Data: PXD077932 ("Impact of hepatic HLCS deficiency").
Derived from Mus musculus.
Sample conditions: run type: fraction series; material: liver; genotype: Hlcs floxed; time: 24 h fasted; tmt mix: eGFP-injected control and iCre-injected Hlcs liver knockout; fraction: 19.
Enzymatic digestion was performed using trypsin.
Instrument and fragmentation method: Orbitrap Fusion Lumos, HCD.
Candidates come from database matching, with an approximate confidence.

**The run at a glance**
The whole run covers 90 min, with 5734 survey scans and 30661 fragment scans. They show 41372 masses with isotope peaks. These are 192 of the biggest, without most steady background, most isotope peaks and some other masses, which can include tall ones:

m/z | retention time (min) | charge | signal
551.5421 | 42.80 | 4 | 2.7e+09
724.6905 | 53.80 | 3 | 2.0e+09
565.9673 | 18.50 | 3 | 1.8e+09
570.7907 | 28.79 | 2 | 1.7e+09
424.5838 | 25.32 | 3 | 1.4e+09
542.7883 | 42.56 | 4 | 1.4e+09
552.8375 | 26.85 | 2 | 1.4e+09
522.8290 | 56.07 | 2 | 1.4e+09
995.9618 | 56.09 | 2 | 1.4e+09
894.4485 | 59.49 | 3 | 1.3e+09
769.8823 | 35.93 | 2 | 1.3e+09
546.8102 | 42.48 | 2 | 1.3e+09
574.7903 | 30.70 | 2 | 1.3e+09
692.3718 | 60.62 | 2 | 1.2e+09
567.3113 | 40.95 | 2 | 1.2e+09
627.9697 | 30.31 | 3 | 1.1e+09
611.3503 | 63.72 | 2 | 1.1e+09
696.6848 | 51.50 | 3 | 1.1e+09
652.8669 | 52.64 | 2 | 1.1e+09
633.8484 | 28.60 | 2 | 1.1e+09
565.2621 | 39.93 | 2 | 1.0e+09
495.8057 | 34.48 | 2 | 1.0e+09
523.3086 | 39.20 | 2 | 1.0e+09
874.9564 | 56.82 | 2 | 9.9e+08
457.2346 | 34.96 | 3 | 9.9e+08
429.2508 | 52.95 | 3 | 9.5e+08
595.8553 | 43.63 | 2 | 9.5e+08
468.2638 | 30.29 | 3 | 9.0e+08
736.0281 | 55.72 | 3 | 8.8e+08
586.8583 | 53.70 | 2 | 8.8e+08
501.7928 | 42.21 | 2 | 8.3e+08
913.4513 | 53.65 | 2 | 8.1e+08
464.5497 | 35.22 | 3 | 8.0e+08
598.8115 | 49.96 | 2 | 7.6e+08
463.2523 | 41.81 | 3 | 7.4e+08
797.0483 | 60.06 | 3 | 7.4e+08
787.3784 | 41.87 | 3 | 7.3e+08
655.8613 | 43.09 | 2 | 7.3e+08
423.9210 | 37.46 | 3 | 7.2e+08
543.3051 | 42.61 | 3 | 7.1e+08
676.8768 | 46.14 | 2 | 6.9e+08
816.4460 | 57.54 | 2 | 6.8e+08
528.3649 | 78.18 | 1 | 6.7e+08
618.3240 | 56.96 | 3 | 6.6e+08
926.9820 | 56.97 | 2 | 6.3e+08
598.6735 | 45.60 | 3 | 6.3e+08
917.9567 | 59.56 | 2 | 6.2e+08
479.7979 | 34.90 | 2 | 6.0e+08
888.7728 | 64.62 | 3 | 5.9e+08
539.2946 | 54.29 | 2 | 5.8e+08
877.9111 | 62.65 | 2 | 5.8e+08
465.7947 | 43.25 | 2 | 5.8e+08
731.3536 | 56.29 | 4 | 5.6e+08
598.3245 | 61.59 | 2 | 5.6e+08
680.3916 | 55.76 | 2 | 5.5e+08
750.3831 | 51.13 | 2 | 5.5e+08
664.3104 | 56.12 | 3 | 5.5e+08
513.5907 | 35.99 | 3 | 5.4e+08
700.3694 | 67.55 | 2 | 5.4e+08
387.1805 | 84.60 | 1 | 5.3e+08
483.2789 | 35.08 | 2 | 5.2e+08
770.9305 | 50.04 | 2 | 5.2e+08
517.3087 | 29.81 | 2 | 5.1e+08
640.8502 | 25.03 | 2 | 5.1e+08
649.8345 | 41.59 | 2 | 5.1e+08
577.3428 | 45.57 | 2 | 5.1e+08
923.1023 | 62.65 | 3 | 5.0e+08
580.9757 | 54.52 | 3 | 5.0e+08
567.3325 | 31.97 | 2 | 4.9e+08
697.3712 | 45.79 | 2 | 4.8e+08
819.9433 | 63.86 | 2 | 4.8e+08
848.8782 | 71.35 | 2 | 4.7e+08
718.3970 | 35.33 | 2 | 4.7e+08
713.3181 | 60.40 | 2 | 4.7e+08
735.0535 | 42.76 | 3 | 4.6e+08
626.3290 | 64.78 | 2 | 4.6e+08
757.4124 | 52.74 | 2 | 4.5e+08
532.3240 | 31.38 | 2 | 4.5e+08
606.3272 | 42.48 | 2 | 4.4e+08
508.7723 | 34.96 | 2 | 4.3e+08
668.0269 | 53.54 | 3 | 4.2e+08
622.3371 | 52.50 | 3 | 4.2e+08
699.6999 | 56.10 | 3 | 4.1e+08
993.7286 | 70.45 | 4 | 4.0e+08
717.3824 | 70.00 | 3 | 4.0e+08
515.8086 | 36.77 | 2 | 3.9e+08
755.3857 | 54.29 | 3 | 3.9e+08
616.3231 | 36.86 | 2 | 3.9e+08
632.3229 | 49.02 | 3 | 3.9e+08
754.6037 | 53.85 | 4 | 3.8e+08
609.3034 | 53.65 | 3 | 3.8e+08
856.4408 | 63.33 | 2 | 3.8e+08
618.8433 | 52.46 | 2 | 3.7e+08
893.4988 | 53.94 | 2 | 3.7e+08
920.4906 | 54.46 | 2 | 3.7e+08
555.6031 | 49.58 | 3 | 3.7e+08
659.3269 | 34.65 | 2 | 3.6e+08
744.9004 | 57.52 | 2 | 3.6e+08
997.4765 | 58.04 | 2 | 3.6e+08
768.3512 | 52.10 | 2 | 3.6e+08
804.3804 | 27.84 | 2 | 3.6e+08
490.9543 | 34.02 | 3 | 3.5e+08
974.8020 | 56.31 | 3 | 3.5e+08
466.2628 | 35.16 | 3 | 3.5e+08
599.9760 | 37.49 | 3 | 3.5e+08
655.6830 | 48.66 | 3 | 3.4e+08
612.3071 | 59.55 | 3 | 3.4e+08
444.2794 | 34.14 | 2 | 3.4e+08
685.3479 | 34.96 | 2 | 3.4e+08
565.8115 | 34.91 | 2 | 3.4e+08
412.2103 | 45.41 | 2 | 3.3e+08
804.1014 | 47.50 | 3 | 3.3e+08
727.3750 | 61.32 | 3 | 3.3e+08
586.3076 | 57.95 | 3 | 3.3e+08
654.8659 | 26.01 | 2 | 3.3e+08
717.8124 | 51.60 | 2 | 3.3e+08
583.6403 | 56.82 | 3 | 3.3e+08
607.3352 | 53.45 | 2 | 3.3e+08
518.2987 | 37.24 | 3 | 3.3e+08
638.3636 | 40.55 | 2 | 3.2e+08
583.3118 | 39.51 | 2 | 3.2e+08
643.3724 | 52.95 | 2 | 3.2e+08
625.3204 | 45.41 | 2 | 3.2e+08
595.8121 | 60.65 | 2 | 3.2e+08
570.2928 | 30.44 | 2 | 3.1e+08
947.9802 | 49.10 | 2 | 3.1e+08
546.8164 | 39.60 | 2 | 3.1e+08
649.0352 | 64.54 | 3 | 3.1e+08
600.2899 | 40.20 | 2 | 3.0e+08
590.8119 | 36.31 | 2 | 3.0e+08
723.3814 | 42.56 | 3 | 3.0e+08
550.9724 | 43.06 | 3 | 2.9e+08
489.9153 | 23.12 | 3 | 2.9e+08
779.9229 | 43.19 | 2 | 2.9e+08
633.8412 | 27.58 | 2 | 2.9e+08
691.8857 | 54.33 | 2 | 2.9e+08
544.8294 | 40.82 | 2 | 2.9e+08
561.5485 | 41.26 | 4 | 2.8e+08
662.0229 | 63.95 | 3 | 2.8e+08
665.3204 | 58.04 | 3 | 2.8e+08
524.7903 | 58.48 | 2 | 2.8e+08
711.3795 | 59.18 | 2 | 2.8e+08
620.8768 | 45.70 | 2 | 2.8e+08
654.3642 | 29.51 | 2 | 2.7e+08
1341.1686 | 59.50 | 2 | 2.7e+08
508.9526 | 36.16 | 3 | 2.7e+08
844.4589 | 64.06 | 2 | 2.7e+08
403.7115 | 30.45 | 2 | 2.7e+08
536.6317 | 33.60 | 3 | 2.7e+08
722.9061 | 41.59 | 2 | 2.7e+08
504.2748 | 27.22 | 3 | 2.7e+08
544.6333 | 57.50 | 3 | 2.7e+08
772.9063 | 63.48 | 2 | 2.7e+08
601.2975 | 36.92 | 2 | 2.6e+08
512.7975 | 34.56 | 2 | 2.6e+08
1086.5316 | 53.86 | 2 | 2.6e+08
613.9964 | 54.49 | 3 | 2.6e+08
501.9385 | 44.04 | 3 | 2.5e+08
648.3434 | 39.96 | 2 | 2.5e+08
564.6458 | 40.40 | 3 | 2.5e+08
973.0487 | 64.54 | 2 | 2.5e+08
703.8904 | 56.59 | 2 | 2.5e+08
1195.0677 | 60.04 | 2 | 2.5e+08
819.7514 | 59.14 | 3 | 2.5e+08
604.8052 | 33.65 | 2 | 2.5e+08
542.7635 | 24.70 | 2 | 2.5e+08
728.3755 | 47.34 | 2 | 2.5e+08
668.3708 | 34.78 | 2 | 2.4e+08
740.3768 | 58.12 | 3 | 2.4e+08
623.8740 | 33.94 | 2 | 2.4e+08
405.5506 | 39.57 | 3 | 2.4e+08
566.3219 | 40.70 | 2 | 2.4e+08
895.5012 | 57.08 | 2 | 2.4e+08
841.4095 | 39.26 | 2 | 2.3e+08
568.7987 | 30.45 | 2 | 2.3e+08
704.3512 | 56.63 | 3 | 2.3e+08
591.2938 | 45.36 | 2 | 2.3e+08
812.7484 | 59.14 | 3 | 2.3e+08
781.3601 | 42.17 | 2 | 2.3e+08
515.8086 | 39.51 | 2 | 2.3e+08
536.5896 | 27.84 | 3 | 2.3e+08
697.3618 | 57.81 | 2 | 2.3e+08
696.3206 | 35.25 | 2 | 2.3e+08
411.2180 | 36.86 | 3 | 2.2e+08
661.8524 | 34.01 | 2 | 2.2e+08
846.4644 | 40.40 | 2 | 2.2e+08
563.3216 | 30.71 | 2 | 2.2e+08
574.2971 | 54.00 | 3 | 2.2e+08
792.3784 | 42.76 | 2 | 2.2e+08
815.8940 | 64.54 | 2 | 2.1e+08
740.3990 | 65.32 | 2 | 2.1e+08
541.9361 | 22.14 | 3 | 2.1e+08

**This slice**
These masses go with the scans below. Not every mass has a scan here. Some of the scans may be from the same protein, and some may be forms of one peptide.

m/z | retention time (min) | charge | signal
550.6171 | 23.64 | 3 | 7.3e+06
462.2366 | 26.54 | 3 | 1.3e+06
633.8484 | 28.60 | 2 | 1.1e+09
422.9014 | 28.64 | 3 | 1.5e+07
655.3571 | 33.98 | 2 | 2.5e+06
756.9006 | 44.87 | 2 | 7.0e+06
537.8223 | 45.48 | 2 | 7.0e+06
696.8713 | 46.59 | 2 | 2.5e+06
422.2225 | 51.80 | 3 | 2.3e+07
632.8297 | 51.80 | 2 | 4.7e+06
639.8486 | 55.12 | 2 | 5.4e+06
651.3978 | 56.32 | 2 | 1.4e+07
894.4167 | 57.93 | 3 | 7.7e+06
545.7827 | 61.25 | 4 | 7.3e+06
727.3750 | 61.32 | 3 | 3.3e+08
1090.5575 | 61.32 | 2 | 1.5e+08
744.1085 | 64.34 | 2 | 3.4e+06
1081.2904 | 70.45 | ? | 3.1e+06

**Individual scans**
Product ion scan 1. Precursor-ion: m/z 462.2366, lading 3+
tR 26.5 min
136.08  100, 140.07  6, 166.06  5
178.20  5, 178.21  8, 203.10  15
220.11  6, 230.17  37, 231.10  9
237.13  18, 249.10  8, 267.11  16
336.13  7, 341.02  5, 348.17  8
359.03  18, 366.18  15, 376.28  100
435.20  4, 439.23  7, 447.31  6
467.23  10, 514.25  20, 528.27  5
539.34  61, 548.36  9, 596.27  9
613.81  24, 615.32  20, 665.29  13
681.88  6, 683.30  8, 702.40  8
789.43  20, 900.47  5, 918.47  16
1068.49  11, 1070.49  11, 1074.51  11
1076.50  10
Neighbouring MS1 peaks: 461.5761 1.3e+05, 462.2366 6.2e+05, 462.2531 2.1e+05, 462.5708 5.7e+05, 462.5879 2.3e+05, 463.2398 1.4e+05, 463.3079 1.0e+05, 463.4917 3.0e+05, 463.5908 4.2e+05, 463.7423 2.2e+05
Identified fragments:
y1 +K[TMT6plex]: 376.28
y2 +Y: 539.34
y3 +Y: 702.40
y4 +S: 789.43
y5 +E: 918.47
y6^2 +H: 528.27
b2 +TE: 231.10
b4 +VH: 467.23
b5 +E: 596.27
b6 +S: 683.30
y5-18: 900.47
b6-18: 665.29
a2: 203.10
a4: 439.23
internal VH: 237.13
internal HE-18: 249.10
internal HE: 267.11
internal EVH-18: 348.17
internal EVH: 366.18
imm(Y): 136.08
intact tag: 230.17
Top hit: TEVHESYYK[TMT6plex]
Match probability: 0.99

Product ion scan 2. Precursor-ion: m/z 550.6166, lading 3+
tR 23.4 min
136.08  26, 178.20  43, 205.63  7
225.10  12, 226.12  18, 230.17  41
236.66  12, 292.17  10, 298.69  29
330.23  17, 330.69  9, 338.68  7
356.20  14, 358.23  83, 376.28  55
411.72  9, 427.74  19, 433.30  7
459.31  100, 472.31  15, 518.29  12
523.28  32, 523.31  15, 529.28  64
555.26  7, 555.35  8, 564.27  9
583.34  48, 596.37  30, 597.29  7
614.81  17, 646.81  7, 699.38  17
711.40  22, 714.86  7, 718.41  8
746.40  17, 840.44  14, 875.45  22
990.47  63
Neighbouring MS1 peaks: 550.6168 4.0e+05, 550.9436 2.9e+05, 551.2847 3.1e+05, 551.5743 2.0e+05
Identified fragments:
y1 +K[TMT6plex]: 376.28
y2 +M[Oxidation]: 523.31
y3^2 +H: 330.69
y8^2: 646.81
b1 +[TMT6plex]-Q: 358.23
b3 +PQ: 583.34
b4 +Y: 746.40
b5 +E: 875.45
b6 +D: 990.47
b7^2 +H: 564.27
y2-64: 459.31
y3-64: 596.37
y3-64^2: 298.69
y4-64: 711.40
y5-64: 840.44
y8-64^2: 614.81
b7-18^2: 555.26
a1: 330.23
a3: 555.35
a4: 718.41
precursor-64^3: 529.28
internal PQ: 226.12
imm(Y): 136.08
intact tag: 230.17
Top hit: [TMT6plex]-QPQYEDHM[Oxidation]K[TMT6plex]
Match probability: 0.99

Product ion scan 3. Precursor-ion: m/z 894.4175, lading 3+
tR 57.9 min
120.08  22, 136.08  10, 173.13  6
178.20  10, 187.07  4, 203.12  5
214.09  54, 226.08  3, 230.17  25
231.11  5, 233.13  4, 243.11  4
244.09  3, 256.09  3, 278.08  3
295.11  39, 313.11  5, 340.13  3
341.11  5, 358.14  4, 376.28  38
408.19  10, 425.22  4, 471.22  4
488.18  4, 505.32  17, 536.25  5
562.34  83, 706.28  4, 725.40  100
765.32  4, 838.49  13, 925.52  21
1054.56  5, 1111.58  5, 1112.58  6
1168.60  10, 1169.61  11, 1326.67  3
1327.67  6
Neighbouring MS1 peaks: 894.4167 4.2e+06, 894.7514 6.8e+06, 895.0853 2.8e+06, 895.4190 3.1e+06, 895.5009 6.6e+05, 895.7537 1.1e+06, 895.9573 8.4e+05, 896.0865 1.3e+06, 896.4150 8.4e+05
Identified fragments:
y1 +K[TMT6plex]: 376.28
y2 +E: 505.32
y3 +G: 562.34
y4 +Y: 725.40
y5 +I: 838.49
y6 +S: 925.52
y7 +E: 1054.56
y8 +G: 1111.58
y9 +G: 1168.60
y11 +GT: 1326.67
b2 +FM[Oxidation]: 295.11
b3 +I: 408.19
b4 +Q: 536.25
b7 +GGD: 765.32
b2-64: 231.11
internal GE: 187.07
internal GGE-18: 226.08
internal NQ: 243.11
internal GGE: 244.09
internal QGGD: 358.14
imm(F): 120.08
imm(Y): 136.08
intact tag: 230.17
y8+i: 1112.58
y9+i: 1169.61
Top hit: FM[Oxidation]IQGGDFSNQNGTGGESIYGEK[TMT6plex]
Match probability: 0.99

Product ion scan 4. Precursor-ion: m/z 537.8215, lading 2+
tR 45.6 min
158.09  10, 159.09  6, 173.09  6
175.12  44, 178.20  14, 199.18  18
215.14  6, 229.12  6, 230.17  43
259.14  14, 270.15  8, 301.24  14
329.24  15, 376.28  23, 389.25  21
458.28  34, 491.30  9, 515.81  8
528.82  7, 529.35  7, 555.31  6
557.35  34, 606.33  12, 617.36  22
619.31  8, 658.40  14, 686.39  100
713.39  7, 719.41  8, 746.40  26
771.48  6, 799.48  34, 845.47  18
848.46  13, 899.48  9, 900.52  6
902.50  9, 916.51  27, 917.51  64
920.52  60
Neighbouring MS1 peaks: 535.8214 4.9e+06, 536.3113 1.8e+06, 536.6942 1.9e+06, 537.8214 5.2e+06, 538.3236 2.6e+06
Identified fragments:
y1 +R: 175.12
y3 +LT: 389.25
y5 +VE: 617.36
y6 +E: 746.40
b1 +[TMT6plex]-V: 329.24
b2 +E: 458.28
b3 +V: 557.35
b4 +E: 686.39
b5 +L: 799.48
b6 +T: 900.52
y1-17: 158.09
y2-17: 259.14
a1: 301.24
a3: 529.35
a4: 658.40
a5: 771.48
precursor-18^2: 528.82
internal LT: 215.14
internal EV: 229.12
intact tag: 230.17
Top hit: [TMT6plex]-VEVELTR
Match probability: 0.98

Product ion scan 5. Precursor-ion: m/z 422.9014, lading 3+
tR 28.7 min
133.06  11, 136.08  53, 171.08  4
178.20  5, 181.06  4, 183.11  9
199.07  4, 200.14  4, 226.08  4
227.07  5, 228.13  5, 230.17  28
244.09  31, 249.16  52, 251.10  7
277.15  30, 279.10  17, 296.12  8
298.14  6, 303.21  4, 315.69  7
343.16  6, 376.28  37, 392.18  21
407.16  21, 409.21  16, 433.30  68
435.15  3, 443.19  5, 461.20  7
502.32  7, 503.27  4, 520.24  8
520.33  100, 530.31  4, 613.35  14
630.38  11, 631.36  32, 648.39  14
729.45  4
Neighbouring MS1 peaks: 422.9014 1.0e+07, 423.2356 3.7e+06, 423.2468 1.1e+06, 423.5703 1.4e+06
Identified fragments:
y1 +K[TMT6plex]: 376.28
y2 +G: 433.30
y3 +S: 520.33
y4 +Q: 648.39
b2 +IY: 277.15
b3 +D: 392.18
b4 +Q: 520.24
y3-18: 502.32
y4-18: 630.38
y4-17: 631.36
y4-18^2: 315.69
y5-18: 729.45
a2: 249.16
internal QV-28: 200.14
internal QV: 228.13
internal DQ: 244.09
internal YD-28: 251.10
internal YD: 279.10
internal DQV: 343.16
internal YDQ: 407.16
imm(Y): 136.08
intact tag: 230.17
Top hit: IYDQVQSGK[TMT6plex]
Match probability: 0.99

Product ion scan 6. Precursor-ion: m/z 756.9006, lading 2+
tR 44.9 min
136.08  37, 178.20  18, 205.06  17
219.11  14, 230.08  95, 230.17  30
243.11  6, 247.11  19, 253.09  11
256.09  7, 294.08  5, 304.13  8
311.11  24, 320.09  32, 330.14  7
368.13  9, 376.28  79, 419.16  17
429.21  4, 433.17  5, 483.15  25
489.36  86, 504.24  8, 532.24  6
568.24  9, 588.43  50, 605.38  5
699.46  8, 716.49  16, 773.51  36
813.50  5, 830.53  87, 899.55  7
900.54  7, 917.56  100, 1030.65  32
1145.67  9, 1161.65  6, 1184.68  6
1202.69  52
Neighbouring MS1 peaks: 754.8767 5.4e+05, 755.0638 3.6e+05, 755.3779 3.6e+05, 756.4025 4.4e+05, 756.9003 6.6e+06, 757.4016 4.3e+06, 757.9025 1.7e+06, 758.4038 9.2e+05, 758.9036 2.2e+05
Identified fragments:
y1 +K[TMT6plex]: 376.28
y2 +L: 489.36
y3 +V: 588.43
y4 +Q: 716.49
y5 +G: 773.51
y6 +G: 830.53
y7 +S: 917.56
y8 +L: 1030.65
y9 +D: 1145.67
y10 +G: 1202.69
b2 +YM[Oxidation]: 311.11
b3 +G: 368.13
b4 +D: 483.15
y4-17: 699.46
y6-17: 813.50
y7-18: 899.55
y7-17: 900.54
y10-18: 1184.68
b2-64: 247.11
b3-64: 304.13
b4-64: 419.16
b5-64: 532.24
internal M[Oxidation]G: 205.06
internal GGQ: 243.11
internal M[Oxidation]GD: 320.09
internal SGGQ: 330.14
internal M[Oxidation]GDL: 433.17
imm(Y): 136.08
intact tag: 230.17
Top hit: YM[Oxidation]GDLSGGQVLK[TMT6plex]
Match probability: 0.99

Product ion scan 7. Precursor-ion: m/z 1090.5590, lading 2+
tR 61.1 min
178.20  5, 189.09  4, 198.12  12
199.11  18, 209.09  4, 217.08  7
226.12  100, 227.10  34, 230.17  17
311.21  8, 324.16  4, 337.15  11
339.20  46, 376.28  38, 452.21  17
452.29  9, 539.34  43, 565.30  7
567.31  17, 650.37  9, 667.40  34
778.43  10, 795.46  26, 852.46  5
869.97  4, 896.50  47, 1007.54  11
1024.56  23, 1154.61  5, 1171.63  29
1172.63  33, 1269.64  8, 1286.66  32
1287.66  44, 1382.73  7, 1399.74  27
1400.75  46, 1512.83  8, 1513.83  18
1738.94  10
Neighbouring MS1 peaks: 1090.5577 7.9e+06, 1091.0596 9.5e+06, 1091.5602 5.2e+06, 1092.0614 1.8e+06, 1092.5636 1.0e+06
Identified fragments:
y1 +K[TMT6plex]: 376.28
y2 +Y: 539.34
y3 +Q: 667.40
y4 +Q: 795.46
y5 +T: 896.50
y6 +Q: 1024.56
y7 +F: 1171.63
y8 +D: 1286.66
y9 +L: 1399.74
y10 +I: 1512.83
b2 +SE: 217.08
y3-17: 650.37
y4-17: 778.43
y6-17: 1007.54
y7-17: 1154.61
y8-17: 1269.64
y9-17: 1382.73
a2: 189.09
internal PQ-28: 198.12
internal EP-28: 199.11
internal EP-18: 209.09
internal PQ: 226.12
internal EP: 227.10
internal PEP: 324.16
internal PQI: 339.20
internal PEPQ: 452.21
internal PQIL: 452.29
internal PEPQI: 565.30
internal PQILD: 567.31
intact tag: 230.17
y7+i: 1172.63
y8+i: 1287.66
Top hit: SEPEPQILDFQTQQYK[TMT6plex]
Match probability: 0.99

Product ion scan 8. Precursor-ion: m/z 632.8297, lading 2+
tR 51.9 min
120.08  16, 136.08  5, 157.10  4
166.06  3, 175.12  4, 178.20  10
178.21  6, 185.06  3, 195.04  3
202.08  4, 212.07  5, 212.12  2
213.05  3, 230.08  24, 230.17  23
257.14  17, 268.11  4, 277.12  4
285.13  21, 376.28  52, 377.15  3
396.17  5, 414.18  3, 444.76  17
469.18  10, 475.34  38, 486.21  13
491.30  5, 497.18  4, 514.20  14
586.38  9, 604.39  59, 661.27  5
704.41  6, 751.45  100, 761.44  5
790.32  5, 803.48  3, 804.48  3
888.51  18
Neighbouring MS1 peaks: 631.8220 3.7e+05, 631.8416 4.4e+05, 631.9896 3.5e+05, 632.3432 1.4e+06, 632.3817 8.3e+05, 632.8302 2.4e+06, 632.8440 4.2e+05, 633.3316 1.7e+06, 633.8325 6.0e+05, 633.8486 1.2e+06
Identified fragments:
y1 +K[TMT6plex]: 376.28
y2 +V: 475.34
y3 +E: 604.39
y4 +F: 751.45
y5 +H: 888.51
y5^2: 444.76
b2 +DN: 230.08
b3 +F: 377.15
b4 +H: 514.20
b5 +F: 661.27
b6 +E: 790.32
y3-18: 586.38
b2-18: 212.07
b2-17: 213.05
b4-17: 497.18
a2: 202.08
a4: 486.21
internal FH-28: 257.14
internal FE: 277.12
internal FH: 285.13
internal HFE-18: 396.17
internal HFE: 414.18
imm(F): 120.08
intact tag: 230.17
Top hit: DNFHFEVK[TMT6plex]
Match probability: 0.99

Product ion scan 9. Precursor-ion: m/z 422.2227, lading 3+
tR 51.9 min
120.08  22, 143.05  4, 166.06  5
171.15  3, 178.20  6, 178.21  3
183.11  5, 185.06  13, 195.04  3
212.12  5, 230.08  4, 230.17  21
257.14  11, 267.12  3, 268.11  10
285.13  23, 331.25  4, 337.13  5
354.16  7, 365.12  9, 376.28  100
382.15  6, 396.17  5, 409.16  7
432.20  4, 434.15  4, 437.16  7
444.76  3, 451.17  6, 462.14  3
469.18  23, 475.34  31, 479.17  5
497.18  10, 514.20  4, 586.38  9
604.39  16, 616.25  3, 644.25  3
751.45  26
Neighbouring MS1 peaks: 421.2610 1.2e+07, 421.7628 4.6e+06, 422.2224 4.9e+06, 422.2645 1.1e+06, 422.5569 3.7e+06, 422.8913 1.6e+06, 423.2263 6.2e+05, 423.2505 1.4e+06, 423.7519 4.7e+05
Same neutral mass as scan 8, in a different charge state and at about the same time. The peaks in common include scan 8's b2, b4, y1, y2, y3, y4 and y5^2.
Identified fragments:
y1 +K[TMT6plex]: 376.28
y2 +V: 475.34
y3 +E: 604.39
y4 +F: 751.45
y5^2 +H: 444.76
b2 +DN: 230.08
b4 +FH: 514.20
y3-18: 586.38
b4-17: 497.18
b5-17: 644.25
internal FH-28: 257.14
internal FH: 285.13
internal FHF: 432.20
imm(F): 120.08
intact tag: 230.17
Top hit: DNFHFEVK[TMT6plex]
Match probability: 0.99

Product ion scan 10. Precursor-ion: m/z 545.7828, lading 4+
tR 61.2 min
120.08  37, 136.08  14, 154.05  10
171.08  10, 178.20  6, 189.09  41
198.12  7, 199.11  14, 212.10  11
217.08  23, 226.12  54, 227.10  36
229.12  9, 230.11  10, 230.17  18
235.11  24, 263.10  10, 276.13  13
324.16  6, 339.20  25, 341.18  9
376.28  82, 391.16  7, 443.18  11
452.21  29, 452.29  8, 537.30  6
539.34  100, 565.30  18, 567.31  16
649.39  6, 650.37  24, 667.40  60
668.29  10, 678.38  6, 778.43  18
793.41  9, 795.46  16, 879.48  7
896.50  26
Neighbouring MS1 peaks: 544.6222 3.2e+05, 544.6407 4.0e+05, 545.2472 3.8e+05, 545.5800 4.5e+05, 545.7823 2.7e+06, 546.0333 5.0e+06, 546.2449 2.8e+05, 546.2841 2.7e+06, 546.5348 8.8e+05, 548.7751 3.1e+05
Same neutral mass as scan 7, in a different charge state and at about the same time. The peaks in common include that scan's b2, y1, y2, y3, y4 and y5.
Identified fragments:
y1 +K[TMT6plex]: 376.28
y2 +Y: 539.34
y3 +Q: 667.40
y4 +Q: 795.46
y5 +T: 896.50
b2 +SE: 217.08
b4 +PE: 443.18
b6 +PQ: 668.29
y3-18: 649.39
y3-17: 650.37
y4-17: 778.43
y5-17: 879.48
a2: 189.09
internal PQ-28: 198.12
internal EP-28: 199.11
internal QT-18: 212.10
internal PQ: 226.12
internal EP: 227.10
internal LD: 229.12
internal QT: 230.11
internal DF-28: 235.11
internal DF: 263.10
internal FQ: 276.13
internal PEP: 324.16
internal PQI: 339.20
internal DFQ: 391.16
internal PEPQ: 452.21
internal PQIL: 452.29
internal PEPQI: 565.30
internal PQILD: 567.31
internal PEPQIL: 678.38
imm(F): 120.08
imm(Y): 136.08
intact tag: 230.17
Top hit: SEPEPQILDFQTQQYK[TMT6plex]
Match probability: 0.99

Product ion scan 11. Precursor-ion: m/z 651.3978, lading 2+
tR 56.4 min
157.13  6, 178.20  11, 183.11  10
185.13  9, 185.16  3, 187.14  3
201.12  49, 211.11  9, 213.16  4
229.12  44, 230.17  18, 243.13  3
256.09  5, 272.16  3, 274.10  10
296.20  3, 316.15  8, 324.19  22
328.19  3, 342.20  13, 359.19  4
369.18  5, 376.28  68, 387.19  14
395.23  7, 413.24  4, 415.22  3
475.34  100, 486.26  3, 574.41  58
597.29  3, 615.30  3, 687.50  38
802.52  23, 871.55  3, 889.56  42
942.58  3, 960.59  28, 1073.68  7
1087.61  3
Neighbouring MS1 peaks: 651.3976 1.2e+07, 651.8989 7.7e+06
Identified fragments:
y1 +K[TMT6plex]: 376.28
y2 +V: 475.34
y3 +V: 574.41
y4 +L: 687.50
y5 +D: 802.52
y6 +S: 889.56
y7 +A: 960.59
y8 +L: 1073.68
b2 +EV: 229.12
b3 +L: 342.20
b4 +A: 413.24
b6 +SD: 615.30
y6-18: 871.55
y7-18: 942.58
b2-18: 211.11
b3-18: 324.19
b4-18: 395.23
b6-18: 597.29
a2: 201.12
internal LA-28: 157.13
internal LA: 185.13
internal VL-28: 185.16
internal VL: 213.16
internal ASD-18: 256.09
internal LAS: 272.16
internal ASD: 274.10
internal SDL: 316.15
internal DLV: 328.19
internal LASD: 387.19
internal SDLV: 415.22
intact tag: 230.17
Top hit: EVLASDLVVK[TMT6plex]
Match probability: 0.99

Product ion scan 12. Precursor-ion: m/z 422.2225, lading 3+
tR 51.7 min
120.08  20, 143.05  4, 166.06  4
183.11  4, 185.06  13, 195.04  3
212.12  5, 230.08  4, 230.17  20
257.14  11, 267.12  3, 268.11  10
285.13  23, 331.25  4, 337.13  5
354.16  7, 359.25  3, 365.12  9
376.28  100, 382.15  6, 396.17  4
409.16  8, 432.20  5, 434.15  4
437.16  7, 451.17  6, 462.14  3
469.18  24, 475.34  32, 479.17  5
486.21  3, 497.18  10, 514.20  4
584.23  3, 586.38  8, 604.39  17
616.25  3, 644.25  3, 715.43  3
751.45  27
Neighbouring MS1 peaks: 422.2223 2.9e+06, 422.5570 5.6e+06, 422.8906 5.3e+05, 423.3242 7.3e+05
The same precursor as scan 9 and at about the same time. The peaks in common include scan 9's b2, b4, y1, y2, y3 and y4.
Identified fragments:
y1 +K[TMT6plex]: 376.28
y2 +V: 475.34
y3 +E: 604.39
y4 +F: 751.45
b2 +DN: 230.08
b4 +FH: 514.20
y1-17: 359.25
y3-18: 586.38
b4-17: 497.18
b5-17: 644.25
a4: 486.21
internal FH-28: 257.14
internal FH: 285.13
internal FHF: 432.20
imm(F): 120.08
intact tag: 230.17
Top hit: DNFHFEVK[TMT6plex]
Match probability: 0.99

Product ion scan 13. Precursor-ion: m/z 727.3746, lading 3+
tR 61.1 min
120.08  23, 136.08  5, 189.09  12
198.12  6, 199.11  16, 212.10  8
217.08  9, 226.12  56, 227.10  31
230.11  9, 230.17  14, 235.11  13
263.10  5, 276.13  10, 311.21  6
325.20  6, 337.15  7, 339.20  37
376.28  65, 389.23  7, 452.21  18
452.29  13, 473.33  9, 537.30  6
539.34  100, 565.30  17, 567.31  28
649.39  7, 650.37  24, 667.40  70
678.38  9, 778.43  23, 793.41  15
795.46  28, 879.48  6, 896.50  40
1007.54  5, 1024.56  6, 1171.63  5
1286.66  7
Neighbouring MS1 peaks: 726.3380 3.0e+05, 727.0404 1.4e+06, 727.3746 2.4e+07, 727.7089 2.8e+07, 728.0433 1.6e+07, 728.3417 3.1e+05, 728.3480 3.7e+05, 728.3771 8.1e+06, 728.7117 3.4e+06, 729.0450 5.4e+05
Same neutral mass as scan 10, in a different charge state and at about the same time. Recurring here: that scan's b2, y1, y2, y3, y4 and y5.
Identified fragments:
y1 +K[TMT6plex]: 376.28
y2 +Y: 539.34
y3 +Q: 667.40
y4 +Q: 795.46
y5 +T: 896.50
y6 +Q: 1024.56
y7 +F: 1171.63
y8 +D: 1286.66
b2 +SE: 217.08
y3-18: 649.39
y3-17: 650.37
y4-17: 778.43
y5-17: 879.48
y6-17: 1007.54
a2: 189.09
internal PQ-28: 198.12
internal EP-28: 199.11
internal QT-18: 212.10
internal PQ: 226.12
internal EP: 227.10
internal QT: 230.11
internal DF-28: 235.11
internal DF: 263.10
internal FQ: 276.13
internal PQI: 339.20
internal PEPQ: 452.21
internal PQIL: 452.29
internal PEPQI: 565.30
internal PQILD: 567.31
internal PEPQIL: 678.38
imm(F): 120.08
imm(Y): 136.08
intact tag: 230.17
Top hit: SEPEPQILDFQTQQYK[TMT6plex]
Match probability: 0.99

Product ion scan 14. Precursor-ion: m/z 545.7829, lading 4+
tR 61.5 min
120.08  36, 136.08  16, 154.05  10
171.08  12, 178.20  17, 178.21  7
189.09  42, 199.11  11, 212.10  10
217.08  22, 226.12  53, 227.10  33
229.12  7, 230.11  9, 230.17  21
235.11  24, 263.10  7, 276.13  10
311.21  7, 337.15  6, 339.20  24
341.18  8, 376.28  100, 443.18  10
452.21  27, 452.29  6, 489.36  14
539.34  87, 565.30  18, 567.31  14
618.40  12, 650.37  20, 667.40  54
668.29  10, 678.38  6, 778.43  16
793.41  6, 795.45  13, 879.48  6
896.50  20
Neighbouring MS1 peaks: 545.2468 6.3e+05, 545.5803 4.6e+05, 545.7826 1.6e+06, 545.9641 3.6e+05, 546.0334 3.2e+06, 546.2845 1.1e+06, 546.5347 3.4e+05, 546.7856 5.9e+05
The same precursor as scan 10 and at about the same time. Recurring here: that scan's b2, b4, b6, y1, y2, y3, y4 and y5.
Identified fragments:
y1 +K[TMT6plex]: 376.28
y2 +Y: 539.34
y3 +Q: 667.40
y4 +Q: 795.45
y5 +T: 896.50
b2 +SE: 217.08
b4 +PE: 443.18
b6 +PQ: 668.29
y3-17: 650.37
y4-17: 778.43
y5-17: 879.48
a2: 189.09
internal EP-28: 199.11
internal QT-18: 212.10
internal PQ: 226.12
internal EP: 227.10
internal LD: 229.12
internal QT: 230.11
internal DF-28: 235.11
internal DF: 263.10
internal FQ: 276.13
internal PQI: 339.20
internal PEPQ: 452.21
internal PQIL: 452.29
internal PEPQI: 565.30
internal PQILD: 567.31
internal PEPQIL: 678.38
imm(F): 120.08
imm(Y): 136.08
intact tag: 230.17
Top hit: SEPEPQILDFQTQQYK[TMT6plex]
Match probability: 0.99

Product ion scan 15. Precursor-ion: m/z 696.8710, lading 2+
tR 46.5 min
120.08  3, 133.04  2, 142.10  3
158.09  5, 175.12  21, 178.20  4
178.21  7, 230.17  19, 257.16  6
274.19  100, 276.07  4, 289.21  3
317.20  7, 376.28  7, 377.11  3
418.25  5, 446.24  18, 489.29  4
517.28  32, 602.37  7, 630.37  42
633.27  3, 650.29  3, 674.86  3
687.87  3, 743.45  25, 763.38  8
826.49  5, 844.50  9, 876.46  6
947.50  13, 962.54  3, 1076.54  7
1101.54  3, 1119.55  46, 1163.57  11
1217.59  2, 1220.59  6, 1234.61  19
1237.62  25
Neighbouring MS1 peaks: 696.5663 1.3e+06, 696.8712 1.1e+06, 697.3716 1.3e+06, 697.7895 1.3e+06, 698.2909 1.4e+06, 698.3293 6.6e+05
Identified fragments:
y1 +R: 175.12
y2 +V: 274.19
y5 +TC[Carbamidomethyl]D: 650.29
y6 +L: 763.38
y7 +I: 876.46
y8 +A: 947.50
y9 +E: 1076.54
b1 +[TMT6plex]-S: 317.20
b2 +E: 446.24
b3 +A: 517.28
b4 +I: 630.37
b5 +L: 743.45
b6 +T: 844.50
b8 +C[Carbamidomethyl]D: 1119.55
y1-17: 158.09
y2-17: 257.16
y5-17: 633.27
b6-18: 826.49
b8-18: 1101.54
a1: 289.21
a2: 418.25
a3: 489.29
a4: 602.37
precursor-18^2: 687.87
internal C[Carbamidomethyl]D: 276.07
internal TC[Carbamidomethyl]D: 377.11
imm(C(cam)): 133.04
intact tag: 230.17
Top hit: [TMT6plex]-SEAILTC[Carbamidomethyl]DVR
Match probability: 0.99

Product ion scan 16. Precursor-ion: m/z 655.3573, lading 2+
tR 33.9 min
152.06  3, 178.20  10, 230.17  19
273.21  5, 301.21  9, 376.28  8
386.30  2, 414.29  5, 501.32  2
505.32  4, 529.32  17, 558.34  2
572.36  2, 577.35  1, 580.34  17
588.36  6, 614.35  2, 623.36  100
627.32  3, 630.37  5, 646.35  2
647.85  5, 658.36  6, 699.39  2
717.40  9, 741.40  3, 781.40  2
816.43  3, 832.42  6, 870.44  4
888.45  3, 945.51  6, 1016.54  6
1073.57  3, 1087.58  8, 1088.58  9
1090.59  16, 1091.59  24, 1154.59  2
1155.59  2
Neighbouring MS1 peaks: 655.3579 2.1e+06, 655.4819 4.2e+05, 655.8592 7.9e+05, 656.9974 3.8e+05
Identified fragments:
y1 +K[TMT6plex]: 376.28
y2 +E: 505.32
y4 +EM[Oxidation]: 781.40
b1 +[TMT6plex]-A: 301.21
b2 +L: 414.29
b3 +D: 529.32
b4 +E: 658.36
y3-64: 588.36
y4-64: 717.40
y5-64: 832.42
y6-64: 945.51
b5-64: 741.40
b6-64: 870.44
a1: 273.21
a2: 386.30
a3: 501.32
a4: 630.37
precursor-64^2: 623.36
precursor-18^2: 646.35
intact tag: 230.17
Top hit: [TMT6plex]-ALDEM[Oxidation]EK[TMT6plex]
Match probability: 0.99

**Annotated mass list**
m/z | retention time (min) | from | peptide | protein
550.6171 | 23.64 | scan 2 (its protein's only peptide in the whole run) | [TMT6plex]-QPQYEDHM[Oxidation]K[TMT6plex] | Cyp2a12 (rests on one peptide)
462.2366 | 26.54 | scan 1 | TEVHESYYK[TMT6plex] | Acox1
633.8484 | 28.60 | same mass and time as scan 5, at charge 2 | IYDQVQSGK[TMT6plex] | Acox1
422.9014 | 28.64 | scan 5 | IYDQVQSGK[TMT6plex] | Acox1
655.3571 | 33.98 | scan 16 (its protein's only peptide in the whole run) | [TMT6plex]-ALDEM[Oxidation]EK[TMT6plex] | Pspc1 (rests on one peptide)
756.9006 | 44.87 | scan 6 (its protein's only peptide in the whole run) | YM[Oxidation]GDLSGGQVLK[TMT6plex] | Hmox2 (rests on one peptide)
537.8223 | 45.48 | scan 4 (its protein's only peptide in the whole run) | [TMT6plex]-VEVELTR | Slc16a10 (rests on one peptide)
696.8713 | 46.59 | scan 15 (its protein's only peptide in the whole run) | [TMT6plex]-SEAILTC[Carbamidomethyl]DVR | Nectin2 (rests on one peptide)
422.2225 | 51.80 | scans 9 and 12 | DNFHFEVK[TMT6plex] | Nnt
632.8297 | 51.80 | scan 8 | DNFHFEVK[TMT6plex] | Nnt
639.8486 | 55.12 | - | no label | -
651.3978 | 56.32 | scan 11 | EVLASDLVVK[TMT6plex] | Nnt
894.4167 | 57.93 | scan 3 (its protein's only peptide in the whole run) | FM[Oxidation]IQGGDFSNQNGTGGESIYGEK[TMT6plex] | Ppid (rests on one peptide)
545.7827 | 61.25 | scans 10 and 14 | SEPEPQILDFQTQQYK[TMT6plex] | Acox1
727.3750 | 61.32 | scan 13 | SEPEPQILDFQTQQYK[TMT6plex] | Acox1
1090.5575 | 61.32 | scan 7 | SEPEPQILDFQTQQYK[TMT6plex] | Acox1
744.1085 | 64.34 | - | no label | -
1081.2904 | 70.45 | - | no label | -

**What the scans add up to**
- Scans 1, 5, 7, 10, 13 and 14: 3 peptides of Peroxisomal acyl-coenzyme A oxidase 1 (Acox1, Q9R0H0). These scans cover residues 315-330, 438-446 and 644-652 of its 661 residues.
- Scans 8, 9, 11 and 12: 2 peptides of NAD(P) transhydrogenase, mitochondrial (Nnt, Q61941). These scans cover residues 118-127 and 404-411 of its 1086 residues.